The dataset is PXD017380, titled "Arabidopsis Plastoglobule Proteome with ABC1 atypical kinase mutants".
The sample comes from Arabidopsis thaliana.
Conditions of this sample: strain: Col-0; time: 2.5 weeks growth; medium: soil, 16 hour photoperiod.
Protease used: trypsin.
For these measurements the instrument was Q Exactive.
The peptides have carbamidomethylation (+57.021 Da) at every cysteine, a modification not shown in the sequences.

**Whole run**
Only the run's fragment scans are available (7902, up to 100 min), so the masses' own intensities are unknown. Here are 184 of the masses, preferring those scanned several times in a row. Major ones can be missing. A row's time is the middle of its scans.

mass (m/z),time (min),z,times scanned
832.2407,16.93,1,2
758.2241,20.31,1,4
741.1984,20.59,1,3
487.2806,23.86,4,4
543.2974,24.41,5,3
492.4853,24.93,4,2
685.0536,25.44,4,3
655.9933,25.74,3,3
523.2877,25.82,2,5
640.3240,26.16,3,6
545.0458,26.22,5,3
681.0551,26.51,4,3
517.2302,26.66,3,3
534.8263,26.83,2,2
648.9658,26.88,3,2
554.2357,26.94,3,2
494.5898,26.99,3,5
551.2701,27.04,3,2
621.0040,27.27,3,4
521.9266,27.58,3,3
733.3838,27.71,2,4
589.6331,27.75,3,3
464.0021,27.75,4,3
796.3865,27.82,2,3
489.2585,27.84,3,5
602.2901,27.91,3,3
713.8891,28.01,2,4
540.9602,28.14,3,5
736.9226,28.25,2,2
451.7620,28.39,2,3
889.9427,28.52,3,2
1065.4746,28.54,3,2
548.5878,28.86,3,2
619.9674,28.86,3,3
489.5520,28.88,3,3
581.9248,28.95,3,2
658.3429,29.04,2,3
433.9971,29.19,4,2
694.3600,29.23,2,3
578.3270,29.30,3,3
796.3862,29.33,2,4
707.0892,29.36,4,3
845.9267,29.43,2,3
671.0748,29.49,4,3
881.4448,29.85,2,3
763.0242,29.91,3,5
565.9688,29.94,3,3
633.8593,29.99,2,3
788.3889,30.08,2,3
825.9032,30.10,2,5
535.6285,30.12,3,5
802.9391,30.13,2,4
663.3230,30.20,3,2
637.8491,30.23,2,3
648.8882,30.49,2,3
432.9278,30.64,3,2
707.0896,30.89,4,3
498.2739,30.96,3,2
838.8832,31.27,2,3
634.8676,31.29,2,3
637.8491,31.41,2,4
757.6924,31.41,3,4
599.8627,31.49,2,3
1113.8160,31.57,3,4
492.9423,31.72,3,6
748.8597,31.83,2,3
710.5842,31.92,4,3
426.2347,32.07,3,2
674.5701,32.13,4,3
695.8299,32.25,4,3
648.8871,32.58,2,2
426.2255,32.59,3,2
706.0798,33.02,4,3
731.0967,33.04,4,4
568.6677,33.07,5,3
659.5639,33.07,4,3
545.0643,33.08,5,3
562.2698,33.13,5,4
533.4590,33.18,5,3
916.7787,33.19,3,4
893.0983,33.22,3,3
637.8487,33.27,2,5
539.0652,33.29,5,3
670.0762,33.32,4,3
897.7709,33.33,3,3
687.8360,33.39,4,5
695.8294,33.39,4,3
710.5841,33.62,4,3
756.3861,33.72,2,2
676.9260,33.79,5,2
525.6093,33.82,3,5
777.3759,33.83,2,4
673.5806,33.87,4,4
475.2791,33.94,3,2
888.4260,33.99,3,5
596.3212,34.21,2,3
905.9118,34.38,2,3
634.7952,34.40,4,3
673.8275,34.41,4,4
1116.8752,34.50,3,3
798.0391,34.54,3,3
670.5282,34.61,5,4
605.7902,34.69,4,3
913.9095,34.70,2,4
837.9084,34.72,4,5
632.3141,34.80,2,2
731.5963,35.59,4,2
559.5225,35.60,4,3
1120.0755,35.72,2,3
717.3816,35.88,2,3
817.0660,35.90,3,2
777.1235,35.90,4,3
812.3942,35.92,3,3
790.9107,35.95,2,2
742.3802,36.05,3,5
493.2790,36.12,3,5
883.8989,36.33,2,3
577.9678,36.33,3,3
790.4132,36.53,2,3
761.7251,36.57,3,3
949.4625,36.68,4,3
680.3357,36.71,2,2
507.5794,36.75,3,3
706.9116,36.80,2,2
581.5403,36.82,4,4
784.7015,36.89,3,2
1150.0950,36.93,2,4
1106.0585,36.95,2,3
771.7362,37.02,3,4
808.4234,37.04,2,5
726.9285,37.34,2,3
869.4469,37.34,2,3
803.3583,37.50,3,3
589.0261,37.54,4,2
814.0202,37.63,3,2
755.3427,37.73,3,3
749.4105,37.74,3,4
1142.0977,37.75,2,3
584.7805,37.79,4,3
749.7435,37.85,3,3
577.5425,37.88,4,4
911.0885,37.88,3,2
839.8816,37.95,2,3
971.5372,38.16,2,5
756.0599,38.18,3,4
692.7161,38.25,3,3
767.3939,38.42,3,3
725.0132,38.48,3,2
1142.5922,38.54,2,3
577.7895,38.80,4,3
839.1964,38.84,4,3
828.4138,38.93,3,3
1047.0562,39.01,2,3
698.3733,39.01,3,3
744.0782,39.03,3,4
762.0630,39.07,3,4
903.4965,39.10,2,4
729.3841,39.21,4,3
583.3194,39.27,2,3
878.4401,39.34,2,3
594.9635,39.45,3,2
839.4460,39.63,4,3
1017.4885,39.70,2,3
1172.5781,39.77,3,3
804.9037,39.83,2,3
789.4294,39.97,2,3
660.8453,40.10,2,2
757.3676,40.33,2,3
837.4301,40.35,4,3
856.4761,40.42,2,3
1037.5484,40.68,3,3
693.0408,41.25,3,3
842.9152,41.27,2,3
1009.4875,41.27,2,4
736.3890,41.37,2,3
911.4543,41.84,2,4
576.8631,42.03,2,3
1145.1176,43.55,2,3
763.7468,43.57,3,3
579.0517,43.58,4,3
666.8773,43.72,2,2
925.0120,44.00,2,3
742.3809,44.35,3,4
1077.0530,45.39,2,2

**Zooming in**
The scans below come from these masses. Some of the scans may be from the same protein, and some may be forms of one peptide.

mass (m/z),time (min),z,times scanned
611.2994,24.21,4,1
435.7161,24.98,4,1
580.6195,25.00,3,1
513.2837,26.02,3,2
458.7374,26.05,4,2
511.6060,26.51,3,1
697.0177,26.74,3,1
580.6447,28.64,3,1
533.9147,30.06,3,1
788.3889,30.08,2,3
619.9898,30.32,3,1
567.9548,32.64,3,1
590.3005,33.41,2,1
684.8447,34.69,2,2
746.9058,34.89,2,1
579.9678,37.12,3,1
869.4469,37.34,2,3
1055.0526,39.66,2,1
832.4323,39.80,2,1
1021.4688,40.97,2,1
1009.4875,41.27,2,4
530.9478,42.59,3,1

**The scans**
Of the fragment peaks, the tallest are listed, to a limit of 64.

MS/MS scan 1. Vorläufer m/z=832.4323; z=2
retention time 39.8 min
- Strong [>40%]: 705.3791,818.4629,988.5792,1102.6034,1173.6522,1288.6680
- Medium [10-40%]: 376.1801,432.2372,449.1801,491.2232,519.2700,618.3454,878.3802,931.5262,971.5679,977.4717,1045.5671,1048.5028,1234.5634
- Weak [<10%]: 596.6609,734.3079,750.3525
Fragment ions: 376.1801 b3, 432.2372 y4, 491.2232 b4, 519.2700 y5, 618.3454 y6, 705.3791 y7, 818.4629 y8, 988.5792 y10, 1102.6034 y11, 1173.6522 y12, 1288.6680 y13
Rank 1: FDIDANGILSVSAVDK (confidence 0.99)

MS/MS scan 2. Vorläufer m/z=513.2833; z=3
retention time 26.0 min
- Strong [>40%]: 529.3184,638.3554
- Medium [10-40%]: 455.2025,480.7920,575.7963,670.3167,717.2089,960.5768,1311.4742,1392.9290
Fragment ions: 480.7920 y9++, 529.3184 y10++, 638.3554 y12++, 960.5768 y9
Rank 1: YVMSPPIRPVGHGK (confidence 0.60)

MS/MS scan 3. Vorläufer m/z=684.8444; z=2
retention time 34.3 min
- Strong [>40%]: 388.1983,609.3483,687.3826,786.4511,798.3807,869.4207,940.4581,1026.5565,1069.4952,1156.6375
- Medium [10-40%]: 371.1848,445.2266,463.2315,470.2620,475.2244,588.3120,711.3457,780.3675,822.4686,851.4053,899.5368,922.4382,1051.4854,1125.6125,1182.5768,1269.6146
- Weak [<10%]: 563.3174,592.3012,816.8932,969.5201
Fragment ions: 388.1983 y3-H2O, 463.2315 y4, 711.3457 y6, 780.3675 y7-H2O, 798.3807 y7, 851.4053 y8-H2O, 869.4207 y8, 922.4382 y9-H2O, 940.4581 y9, 1051.4854 y10-H2O, 1069.4952 y10, 1182.5768 y11, 1269.6146 y12
Rank 1: VSIEAASTFGW[Oxidation]GK (confidence 0.70)

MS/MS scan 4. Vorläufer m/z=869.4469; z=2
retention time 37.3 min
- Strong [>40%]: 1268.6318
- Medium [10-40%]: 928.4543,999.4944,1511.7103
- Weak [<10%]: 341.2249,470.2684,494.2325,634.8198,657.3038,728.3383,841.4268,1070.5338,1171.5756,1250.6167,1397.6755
Fragment ions: 341.2249 b3, 470.2684 b4, 494.2325 y4, 634.8198 y12++, 657.3038 y5, 728.3383 y6, 841.4268 y7, 928.4543 y8, 999.4944 y9, 1070.5338 y10, 1171.5756 y11, 1250.6167 y12-H2O, 1268.6318 y12, 1397.6755 y13, 1511.7103 y14
Rank 1: IINEPTAASLAYGFDR (confidence 0.99)

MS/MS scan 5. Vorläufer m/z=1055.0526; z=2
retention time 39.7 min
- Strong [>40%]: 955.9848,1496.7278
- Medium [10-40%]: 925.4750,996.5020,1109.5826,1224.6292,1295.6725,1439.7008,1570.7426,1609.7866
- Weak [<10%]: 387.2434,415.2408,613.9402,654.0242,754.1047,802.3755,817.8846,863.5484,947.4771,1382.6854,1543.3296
Fragment ions: 925.4750 y8, 947.4771 y19-NH3++, 955.9848 y19++, 996.5020 y9, 1109.5826 y10, 1224.6292 y11, 1295.6725 y12, 1382.6854 y13, 1439.7008 y14, 1496.7278 y15, 1609.7866 y16
Rank 1: VVPGFLGGSADLASSNM[Dioxidation]TLLK (confidence 0.80)

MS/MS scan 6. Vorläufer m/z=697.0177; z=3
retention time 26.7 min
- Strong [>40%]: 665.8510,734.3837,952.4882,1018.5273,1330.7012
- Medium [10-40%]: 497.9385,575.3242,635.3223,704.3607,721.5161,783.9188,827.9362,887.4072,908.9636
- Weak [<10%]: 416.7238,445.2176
Fragment ions: 416.7238 y7++, 575.3242 y5, 635.3223 y18+++, 665.8510 y13++, 704.3607 y6, 734.3837 y14++, 783.9188 y15++, 887.4072 b9, 908.9636 y17++, 952.4882 y18++, 1018.5273 y9, 1330.7012 y13
Rank 1: ANSYSVHGAALGEKEVEATR (confidence 0.99)

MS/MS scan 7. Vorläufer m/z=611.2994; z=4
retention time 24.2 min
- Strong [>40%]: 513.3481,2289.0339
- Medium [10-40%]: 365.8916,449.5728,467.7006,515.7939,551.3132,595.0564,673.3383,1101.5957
Fragment ions: 513.3481 y4, 515.7939 y10++, 551.3132 y11++, 673.3383 y13++, 1101.5957 y11
Rank 1: SEILHSSNNDPM[Oxidation]ASGSASQPLKR (confidence 0.60)

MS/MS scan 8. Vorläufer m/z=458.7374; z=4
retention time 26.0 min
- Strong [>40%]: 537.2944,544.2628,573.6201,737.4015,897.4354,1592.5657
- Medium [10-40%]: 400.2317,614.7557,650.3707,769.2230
Fragment ions: 400.2317 y3, 537.2944 y4, 573.6201 y15+++, 650.3707 y5, 737.4015 y6, 897.4354 y7
Rank 1: LAQDGHTVICSIHQPR (confidence 0.90)

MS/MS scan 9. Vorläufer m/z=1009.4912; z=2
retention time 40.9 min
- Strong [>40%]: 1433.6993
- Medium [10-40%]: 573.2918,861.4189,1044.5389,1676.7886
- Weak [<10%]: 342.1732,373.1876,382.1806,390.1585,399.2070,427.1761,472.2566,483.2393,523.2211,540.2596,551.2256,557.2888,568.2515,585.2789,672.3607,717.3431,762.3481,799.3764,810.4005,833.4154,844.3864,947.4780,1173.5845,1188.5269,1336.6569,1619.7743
Fragment ions: 342.1732 b3, 373.1876 int PFQ, 472.2566 int PFQV, 557.2888 a5, 568.2515 b5-NH3, 573.2918 y5, 585.2789 b5, 672.3607 y6, 717.3431 y12++, 762.3481 int PYEPFQ, 810.4005 y13++, 947.4780 y8, 1044.5389 y9, 1173.5845 y10, 1336.6569 y11, 1433.6993 y12, 1619.7743 y13, 1676.7886 y14
Rank 1: NNLGWPYEPFQVPDDVK (confidence 0.99)

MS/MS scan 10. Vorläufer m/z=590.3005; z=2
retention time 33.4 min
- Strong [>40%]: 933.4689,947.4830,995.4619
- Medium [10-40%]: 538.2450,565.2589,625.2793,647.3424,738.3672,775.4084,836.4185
Fragment ions: 538.2450 y4, 625.2793 y5, 738.3672 y6, 995.4619 y8
Rank 1: ALEQLSDFEK (confidence 0.90)

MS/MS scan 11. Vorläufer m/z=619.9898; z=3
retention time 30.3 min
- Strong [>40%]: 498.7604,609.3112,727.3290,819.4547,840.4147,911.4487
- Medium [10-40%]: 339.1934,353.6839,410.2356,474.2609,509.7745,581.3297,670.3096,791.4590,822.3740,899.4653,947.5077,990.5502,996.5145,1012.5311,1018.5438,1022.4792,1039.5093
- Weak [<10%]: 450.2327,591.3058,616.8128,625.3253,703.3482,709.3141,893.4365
Fragment ions: 353.6839 b6++, 474.2609 b8++, 509.7745 b9++, 591.3058 b5-H2O, 609.3112 b5, 616.8128 y12-NH3++, 625.3253 y12++, 670.3096 y6, 709.3141 y7-H2O, 727.3290 y7, 791.4590 a7, 819.4547 b7, 840.4147 y8, 893.4365 y9-H2O, 911.4487 y9, 947.5077 b8, 990.5502 a9, 1018.5438 b9, 1022.4792 y10-NH3, 1039.5093 y10
Rank 1: RHESVPLQAIGSSFSDK (confidence 0.90)

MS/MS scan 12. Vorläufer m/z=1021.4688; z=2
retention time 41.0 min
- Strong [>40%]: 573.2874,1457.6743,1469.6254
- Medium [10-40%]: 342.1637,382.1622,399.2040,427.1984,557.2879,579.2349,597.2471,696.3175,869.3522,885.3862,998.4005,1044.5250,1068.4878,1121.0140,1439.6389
Fragment ions: 399.2040 b4, 573.2874 y5, 998.4005 b8, 1044.5250 y9, 1439.6389 y12-H2O, 1457.6743 y12, 1469.6254 b12
Rank 1: NNLGWPYEPFQVPDDVK, carrying an aluminium ion in place of three protons (+23.958 Da) at an undetermined site (confidence 0.40)

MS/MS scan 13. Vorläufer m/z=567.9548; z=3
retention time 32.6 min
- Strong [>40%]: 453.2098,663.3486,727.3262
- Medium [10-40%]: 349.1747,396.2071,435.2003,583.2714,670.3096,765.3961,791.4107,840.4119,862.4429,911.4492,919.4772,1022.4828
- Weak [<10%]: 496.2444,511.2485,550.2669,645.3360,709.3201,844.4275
Relative to scan 11, the neutral mass is about 156.11 Da lighter. The peaks in common include that scan's y6, y7, y8 and y9. Shifted by that mass, divided by the ion's charge: that scan's b5 to 453.2098 (b4 here), b7 to 663.3486 (b6 here), b8 to 791.4107 (b7 here), b8++ to 396.2071 (b7++ here), b9 to 862.4429 (b8 here).
Fragment ions: 349.1747 y3, 396.2071 b7++, 435.2003 b4-H2O, 453.2098 b4, 496.2444 y4, 511.2485 y10-H2O++, 550.2669 b5, 583.2714 y5, 645.3360 b6-H2O, 663.3486 b6, 670.3096 y6, 709.3201 y7-H2O, 727.3262 y7, 791.4107 b7, 840.4119 y8, 844.4275 b8-H2O, 862.4429 b8, 911.4492 y9, 1022.4828 y10-NH3
Rank 1: HESVPLQAIGSSFSDK (confidence 0.99)

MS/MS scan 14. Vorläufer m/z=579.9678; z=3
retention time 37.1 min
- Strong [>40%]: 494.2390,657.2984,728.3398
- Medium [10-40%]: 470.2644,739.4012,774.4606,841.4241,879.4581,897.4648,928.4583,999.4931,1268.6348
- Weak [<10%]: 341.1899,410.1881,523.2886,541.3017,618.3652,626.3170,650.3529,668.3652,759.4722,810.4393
Same neutral mass as scan 4, at another charge and at about the same time. The peaks in common include that scan's b4, y4, y5, y6, y7, y8, y9 and y12.
Fragment ions: 470.2644 b4, 494.2390 y4, 541.3017 int PTAASL, 650.3529 b6-H2O, 657.2984 y5, 668.3652 b6, 728.3398 y6, 739.4012 b7, 810.4393 b8, 841.4241 y7, 879.4581 b9-H2O, 897.4648 b9, 928.4583 y8, 999.4931 y9, 1268.6348 y12
Rank 1: IINEPTAASLAYGFDR (confidence 0.99)

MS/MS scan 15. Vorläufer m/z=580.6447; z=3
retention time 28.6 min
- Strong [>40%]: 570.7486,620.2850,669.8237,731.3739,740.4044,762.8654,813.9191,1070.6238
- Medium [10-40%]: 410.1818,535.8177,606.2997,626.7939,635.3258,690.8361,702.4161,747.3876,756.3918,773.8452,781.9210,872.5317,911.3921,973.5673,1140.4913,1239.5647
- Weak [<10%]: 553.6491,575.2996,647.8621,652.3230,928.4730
Fragment ions: 410.1818 int GQSH, 535.8177 y10++, 606.2997 b6-CH4SO, 647.8621 y12++, 702.4161 y6, 740.4044 y14++, 781.9210 y15-CH4SO++, 813.9191 y15++, 872.5317 y8, 973.5673 y9, 1070.6238 y10
Rank 1: LM[Oxidation]GQSHPTGLTNNLLK (confidence 0.90)

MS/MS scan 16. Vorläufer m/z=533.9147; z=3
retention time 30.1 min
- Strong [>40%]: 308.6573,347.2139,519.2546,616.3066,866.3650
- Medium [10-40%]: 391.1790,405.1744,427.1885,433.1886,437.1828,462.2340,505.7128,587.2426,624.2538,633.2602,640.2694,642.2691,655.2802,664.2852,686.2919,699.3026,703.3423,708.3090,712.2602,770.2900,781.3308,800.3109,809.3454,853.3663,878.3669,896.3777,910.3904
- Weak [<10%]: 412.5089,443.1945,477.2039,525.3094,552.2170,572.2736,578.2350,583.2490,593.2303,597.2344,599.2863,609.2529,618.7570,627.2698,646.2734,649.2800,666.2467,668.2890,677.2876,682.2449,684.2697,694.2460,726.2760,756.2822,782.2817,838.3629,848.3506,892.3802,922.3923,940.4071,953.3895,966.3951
Fragment ions: 308.6573 y6++, 462.2340 y4, 477.2039 y9++, 519.2546 y5, 599.2863 y6-NH3, 609.2529 y11++, 616.3066 y6, 699.3026 y13-H2O++, 703.3423 y7, 708.3090 y13++, 953.3895 y9
Rank 1: ALPTYTPESPGDATR with an aluminium ion in place of three protons (+23.958 Da); the site is not settled (confidence 0.90)

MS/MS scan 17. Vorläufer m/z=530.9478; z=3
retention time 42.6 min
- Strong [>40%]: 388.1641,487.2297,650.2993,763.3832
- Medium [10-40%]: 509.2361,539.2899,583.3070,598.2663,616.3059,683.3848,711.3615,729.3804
Fragment ions: 388.1641 y3, 487.2297 y4, 583.3070 b6-H2O, 650.2993 y5, 729.3804 b8, 763.3832 y6
Rank 1: ISALSEAGVIYVMTH (confidence 0.90)

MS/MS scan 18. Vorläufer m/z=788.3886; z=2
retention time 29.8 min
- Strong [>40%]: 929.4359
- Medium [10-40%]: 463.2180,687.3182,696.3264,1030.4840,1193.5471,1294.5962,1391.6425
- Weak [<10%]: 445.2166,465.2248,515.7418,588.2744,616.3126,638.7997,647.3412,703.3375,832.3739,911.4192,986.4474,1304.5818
Relative to scan 16, the neutral mass is about 23.96 Da lighter. Shared peaks include scan 16's y6 and y7. Moved by the same mass, divided by the ion's charge: scan 16's y9 to 929.4359, y9++ to 465.2248, y13++ to 696.3264.
Fragment ions: 463.2180 int PTYT, 465.2248 y9++, 515.7418 y10++, 588.2744 y11-H2O++, 616.3126 y6, 638.7997 y12-H2O++, 647.3412 b6, 687.3182 y13-H2O++, 696.3264 y13++, 703.3375 y7, 832.3739 y8, 911.4192 y9-H2O, 929.4359 y9, 1030.4840 y10, 1193.5471 y11, 1294.5962 y12, 1391.6425 y13
Rank 1: ALPTYTPESPGDATR (confidence 0.99)

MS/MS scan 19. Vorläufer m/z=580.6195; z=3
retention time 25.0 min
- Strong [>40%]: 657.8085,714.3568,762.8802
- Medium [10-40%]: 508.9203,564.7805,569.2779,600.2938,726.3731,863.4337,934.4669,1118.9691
Fragment ions: 508.9203 y13+++, 564.7805 y9++, 600.2938 y10++, 657.8085 y11++, 714.3568 y12++, 726.3731 y5, 762.8802 y13++, 863.4337 y6, 934.4669 y7
Rank 1: NTPLDAGHAHVWHER (confidence 0.99)

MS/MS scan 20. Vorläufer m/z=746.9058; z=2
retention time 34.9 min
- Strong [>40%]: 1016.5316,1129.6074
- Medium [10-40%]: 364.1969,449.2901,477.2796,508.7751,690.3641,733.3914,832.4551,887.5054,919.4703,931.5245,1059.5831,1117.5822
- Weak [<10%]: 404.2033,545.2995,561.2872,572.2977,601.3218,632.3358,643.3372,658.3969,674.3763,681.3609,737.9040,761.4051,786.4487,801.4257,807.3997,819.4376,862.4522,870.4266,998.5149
Fragment ions: 364.1969 b3, 449.2901 a4, 477.2796 b4, 508.7751 y10++, 561.2872 y5, 674.3763 y6, 681.3609 y13-H2O++, 690.3641 y13++, 737.9040 precursor-H2O++, 761.4051 y7, 801.4257 b8-H2O, 819.4376 b8, 862.4522 y8, 919.4703 y9, 998.5149 y10-H2O, 1016.5316 y10, 1129.6074 y11
Rank 1: LPH[Oxidation]LPGTSIEGVEK (confidence 0.50); or LP[Oxidation]HLPGTSIEGVEK (confidence 0.20)

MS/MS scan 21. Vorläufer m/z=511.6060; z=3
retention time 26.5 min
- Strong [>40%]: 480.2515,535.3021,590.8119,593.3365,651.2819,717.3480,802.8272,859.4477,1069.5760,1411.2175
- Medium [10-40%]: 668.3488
Fragment ions: 480.2515 y4, 535.3021 y9++, 590.8119 y10-NH3++, 593.3365 y5, 859.4477 y7, 1069.5760 y9
Rank 1: PTHQPIEHIASFR (confidence 0.85)

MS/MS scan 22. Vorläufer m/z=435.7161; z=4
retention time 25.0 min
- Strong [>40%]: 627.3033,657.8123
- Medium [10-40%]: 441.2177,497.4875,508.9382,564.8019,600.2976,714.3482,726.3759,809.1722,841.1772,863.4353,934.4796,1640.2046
The same neutral mass as scan 19, at another charge and at about the same time. Recurring here: scan 19's y5, y6, y7, y10++, y11++ and y12++.
Fragment ions: 441.2177 y3, 600.2976 y10++, 627.3033 y4, 657.8123 y11++, 714.3482 y12++, 726.3759 y5, 863.4353 y6, 934.4796 y7
Rank 1: NTPLDAGHAHVWHER (confidence 0.99)

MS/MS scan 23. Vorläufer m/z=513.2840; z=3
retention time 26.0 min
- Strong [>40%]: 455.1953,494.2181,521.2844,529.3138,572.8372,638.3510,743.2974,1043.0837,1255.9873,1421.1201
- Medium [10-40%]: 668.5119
Fragment ions: 521.2844 b9++, 529.3138 y10++, 572.8372 y11++, 638.3510 y12++
Rank 1: YVMSPPIRPVGHGK (confidence 0.90)

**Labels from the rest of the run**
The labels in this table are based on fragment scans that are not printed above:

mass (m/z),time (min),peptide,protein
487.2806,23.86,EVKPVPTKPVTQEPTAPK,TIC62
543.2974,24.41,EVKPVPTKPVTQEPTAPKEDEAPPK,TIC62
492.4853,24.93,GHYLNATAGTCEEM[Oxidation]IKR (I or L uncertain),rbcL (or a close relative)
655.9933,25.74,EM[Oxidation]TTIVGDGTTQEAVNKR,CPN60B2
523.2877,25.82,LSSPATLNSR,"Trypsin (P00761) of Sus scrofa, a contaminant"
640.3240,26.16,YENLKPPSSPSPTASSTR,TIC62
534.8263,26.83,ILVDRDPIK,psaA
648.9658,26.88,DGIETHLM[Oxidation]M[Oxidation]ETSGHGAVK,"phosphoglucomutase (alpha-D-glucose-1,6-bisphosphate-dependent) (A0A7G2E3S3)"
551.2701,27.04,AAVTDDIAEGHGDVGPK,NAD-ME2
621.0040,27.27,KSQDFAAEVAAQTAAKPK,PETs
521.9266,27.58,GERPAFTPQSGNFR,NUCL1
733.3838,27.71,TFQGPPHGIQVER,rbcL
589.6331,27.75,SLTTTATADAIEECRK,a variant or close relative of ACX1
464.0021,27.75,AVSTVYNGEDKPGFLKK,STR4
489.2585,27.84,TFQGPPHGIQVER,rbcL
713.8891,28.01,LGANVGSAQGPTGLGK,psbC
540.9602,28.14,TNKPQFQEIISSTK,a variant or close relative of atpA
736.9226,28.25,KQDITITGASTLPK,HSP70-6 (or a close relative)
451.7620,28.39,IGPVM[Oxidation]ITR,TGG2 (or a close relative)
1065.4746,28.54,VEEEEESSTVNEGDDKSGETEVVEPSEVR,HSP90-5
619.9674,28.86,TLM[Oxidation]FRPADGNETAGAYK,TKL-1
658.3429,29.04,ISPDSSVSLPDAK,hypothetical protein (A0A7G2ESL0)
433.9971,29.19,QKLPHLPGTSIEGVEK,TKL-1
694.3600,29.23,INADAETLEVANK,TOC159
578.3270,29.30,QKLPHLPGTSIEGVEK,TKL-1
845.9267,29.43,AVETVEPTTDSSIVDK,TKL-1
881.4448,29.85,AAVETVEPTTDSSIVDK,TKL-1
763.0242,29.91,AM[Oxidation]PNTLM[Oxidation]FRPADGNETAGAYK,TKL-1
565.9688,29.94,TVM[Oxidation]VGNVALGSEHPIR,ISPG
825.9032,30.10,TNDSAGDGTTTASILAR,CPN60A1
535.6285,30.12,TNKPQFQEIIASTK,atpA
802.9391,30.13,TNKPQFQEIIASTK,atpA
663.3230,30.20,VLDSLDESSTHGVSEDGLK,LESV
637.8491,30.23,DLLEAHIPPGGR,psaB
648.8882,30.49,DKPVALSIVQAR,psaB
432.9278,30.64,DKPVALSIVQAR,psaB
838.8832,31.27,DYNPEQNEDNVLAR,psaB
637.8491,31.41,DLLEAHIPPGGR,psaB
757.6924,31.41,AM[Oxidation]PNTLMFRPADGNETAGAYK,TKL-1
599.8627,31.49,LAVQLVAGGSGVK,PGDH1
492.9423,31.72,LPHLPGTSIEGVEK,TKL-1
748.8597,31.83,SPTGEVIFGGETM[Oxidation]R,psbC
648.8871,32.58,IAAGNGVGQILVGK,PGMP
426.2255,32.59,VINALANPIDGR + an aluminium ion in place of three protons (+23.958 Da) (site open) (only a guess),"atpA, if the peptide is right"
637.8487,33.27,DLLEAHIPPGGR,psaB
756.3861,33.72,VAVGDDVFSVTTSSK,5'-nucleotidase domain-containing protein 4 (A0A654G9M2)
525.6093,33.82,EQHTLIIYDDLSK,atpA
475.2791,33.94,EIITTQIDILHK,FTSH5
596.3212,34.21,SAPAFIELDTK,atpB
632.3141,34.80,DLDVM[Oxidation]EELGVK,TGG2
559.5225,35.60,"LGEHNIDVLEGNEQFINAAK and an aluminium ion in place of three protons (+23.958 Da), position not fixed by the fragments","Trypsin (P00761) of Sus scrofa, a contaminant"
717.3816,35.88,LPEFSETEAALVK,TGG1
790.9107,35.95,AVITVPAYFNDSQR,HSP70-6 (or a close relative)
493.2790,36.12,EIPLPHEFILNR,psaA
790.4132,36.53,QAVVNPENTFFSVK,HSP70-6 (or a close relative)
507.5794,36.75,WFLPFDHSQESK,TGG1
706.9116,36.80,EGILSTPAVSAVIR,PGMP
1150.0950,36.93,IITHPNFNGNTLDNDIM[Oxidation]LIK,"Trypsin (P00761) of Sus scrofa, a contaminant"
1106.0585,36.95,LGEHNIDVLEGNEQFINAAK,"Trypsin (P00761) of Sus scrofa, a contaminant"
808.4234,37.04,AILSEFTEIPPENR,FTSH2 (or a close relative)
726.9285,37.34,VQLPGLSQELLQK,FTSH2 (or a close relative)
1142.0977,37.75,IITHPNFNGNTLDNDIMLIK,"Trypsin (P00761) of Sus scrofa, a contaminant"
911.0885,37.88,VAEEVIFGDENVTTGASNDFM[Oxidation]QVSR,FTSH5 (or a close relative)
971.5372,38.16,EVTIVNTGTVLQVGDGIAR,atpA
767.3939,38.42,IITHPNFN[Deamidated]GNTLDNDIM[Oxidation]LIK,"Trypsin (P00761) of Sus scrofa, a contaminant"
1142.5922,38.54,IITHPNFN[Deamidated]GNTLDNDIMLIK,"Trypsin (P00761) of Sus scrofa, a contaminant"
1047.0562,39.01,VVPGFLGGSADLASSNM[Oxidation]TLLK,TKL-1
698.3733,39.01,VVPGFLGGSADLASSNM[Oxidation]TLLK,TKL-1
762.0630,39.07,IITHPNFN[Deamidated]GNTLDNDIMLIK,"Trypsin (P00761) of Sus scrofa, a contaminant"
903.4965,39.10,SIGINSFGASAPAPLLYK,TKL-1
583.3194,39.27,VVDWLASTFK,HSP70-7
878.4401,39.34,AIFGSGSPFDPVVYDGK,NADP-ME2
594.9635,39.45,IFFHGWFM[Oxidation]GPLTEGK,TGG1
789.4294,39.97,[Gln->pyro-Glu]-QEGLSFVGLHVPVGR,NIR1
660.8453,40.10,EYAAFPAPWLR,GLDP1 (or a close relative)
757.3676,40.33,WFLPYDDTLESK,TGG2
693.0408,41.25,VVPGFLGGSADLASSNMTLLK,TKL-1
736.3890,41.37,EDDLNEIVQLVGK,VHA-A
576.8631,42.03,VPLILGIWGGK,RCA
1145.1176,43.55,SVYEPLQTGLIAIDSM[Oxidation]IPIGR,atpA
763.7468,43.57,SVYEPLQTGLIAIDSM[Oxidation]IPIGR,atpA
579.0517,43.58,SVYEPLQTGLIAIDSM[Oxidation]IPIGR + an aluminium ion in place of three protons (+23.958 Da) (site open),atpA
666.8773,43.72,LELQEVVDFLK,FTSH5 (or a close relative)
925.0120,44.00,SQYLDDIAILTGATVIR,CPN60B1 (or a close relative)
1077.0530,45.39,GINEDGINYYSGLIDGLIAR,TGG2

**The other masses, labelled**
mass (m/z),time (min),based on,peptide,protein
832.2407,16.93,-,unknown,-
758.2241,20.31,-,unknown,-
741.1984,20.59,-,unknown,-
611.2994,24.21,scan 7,SEILHSSNNDPM[Oxidation]ASGSASQPLKR (uncertain),"H15 domain-containing protein (A0A5S9XER3), if the peptide is right"
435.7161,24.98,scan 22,NTPLDAGHAHVWHER,LESV
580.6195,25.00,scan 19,NTPLDAGHAHVWHER,LESV
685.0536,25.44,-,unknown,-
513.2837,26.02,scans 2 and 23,YVMSPPIRPVGHGK,PYD2
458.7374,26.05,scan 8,LAQDGHTVICSIHQPR,ABCG7
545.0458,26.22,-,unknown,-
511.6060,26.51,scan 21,PTHQPIEHIASFR,TKL-1
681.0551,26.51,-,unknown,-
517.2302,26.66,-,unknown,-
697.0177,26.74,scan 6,ANSYSVHGAALGEKEVEATR,TKL-1 (or a close relative)
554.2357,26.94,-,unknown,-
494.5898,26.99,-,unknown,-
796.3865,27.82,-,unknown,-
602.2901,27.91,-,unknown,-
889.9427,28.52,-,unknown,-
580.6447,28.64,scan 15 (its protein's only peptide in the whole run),LM[Oxidation]GQSHPTGLTNNLLK,RNU1 (rests on one peptide)
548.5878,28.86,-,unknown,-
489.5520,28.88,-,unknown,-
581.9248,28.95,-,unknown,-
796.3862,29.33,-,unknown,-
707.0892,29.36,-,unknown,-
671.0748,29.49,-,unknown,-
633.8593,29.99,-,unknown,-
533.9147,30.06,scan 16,ALPTYTPESPGDATR + an aluminium ion in place of three protons (+23.958 Da) (site open),TKL-1
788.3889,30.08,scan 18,ALPTYTPESPGDATR,TKL-1
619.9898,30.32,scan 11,RHESVPLQAIGSSFSDK,PKP1
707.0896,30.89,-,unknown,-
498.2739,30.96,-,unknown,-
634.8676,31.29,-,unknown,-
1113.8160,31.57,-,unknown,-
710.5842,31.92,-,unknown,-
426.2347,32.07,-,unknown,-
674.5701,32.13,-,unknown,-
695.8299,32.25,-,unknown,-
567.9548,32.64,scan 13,HESVPLQAIGSSFSDK,PKP1
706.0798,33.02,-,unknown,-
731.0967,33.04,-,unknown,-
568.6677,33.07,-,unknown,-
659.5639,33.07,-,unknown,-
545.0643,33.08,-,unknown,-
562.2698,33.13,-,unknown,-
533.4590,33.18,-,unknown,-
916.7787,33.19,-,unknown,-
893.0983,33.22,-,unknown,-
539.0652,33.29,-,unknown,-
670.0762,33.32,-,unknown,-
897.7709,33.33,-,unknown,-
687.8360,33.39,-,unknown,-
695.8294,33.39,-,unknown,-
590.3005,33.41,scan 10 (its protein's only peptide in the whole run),ALEQLSDFEK,TH2 (rests on one peptide)
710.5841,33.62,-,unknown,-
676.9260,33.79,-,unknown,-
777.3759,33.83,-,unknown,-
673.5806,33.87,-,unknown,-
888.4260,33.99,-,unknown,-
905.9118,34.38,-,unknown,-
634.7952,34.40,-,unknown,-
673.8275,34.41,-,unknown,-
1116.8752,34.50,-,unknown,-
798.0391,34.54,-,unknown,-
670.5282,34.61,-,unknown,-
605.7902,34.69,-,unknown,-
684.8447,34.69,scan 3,VSIEAASTFGW[Oxidation]GK (uncertain),"TKL-1, if the peptide is right"
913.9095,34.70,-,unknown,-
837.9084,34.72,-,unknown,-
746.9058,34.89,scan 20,LPH[Oxidation]LPGTSIEGVEK (uncertain),"TKL-1, if the peptide is right"
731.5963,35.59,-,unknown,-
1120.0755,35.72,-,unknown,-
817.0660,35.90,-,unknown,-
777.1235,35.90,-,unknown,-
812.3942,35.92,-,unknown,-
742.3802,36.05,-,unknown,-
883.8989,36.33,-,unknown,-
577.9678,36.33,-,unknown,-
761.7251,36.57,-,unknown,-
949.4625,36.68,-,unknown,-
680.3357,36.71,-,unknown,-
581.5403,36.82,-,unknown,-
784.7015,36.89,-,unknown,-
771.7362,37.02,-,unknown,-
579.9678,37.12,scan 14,IINEPTAASLAYGFDR,HSP70-6
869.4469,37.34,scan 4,IINEPTAASLAYGFDR,HSP70-6
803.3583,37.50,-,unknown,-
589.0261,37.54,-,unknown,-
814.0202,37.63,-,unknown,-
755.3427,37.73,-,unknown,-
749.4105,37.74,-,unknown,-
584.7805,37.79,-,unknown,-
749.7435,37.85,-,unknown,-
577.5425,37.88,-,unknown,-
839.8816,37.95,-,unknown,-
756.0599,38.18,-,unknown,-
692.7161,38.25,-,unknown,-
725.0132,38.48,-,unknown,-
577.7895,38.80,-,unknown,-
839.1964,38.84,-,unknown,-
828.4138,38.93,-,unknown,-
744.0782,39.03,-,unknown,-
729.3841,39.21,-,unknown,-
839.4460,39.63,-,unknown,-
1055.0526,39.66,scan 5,VVPGFLGGSADLASSNM[Dioxidation]TLLK (uncertain),"TKL-1, if the peptide is right"
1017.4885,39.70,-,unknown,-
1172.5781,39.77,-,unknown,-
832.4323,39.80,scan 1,FDIDANGILSVSAVDK,HSP70-6
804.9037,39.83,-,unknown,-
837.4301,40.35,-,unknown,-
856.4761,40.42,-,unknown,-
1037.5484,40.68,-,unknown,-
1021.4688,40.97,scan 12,"NNLGWPYEPFQVPDDVK plus an aluminium ion in place of three protons (+23.958 Da), site not determined (only a guess)","TKL-1, if the peptide is right"
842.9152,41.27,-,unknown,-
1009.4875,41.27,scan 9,NNLGWPYEPFQVPDDVK,TKL-1
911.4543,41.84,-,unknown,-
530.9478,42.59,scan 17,ISALSEAGVIYVMTH,TKL-1 (or a close relative)
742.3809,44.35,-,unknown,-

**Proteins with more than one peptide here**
- Scans 1, 4 and 14: 2 peptides of Heat shock 70 kDa protein 6, chloroplastic (HSP70-6, Q9STW6). These scans cover residues 244-259 and 547-562 of its 718 residues.
- Scans 6, 9, 16, 17, 18 and 21: 5 peptides of Transketolase-1, chloroplastic (TKL-1, Q8RWV0). These scans cover residues 334-370, 420-434, 525-539 and 549-561 of its 741 residues. 2 of the peptides could also come from a close relative. Scans 3, 5, 12 and 20 may belong here too.
- Scans 11 and 13: 2 peptides of Plastidial pyruvate kinase 1, chloroplastic (PKP1, Q9LIK0). These scans cover residues 468-484 of its 596 residues.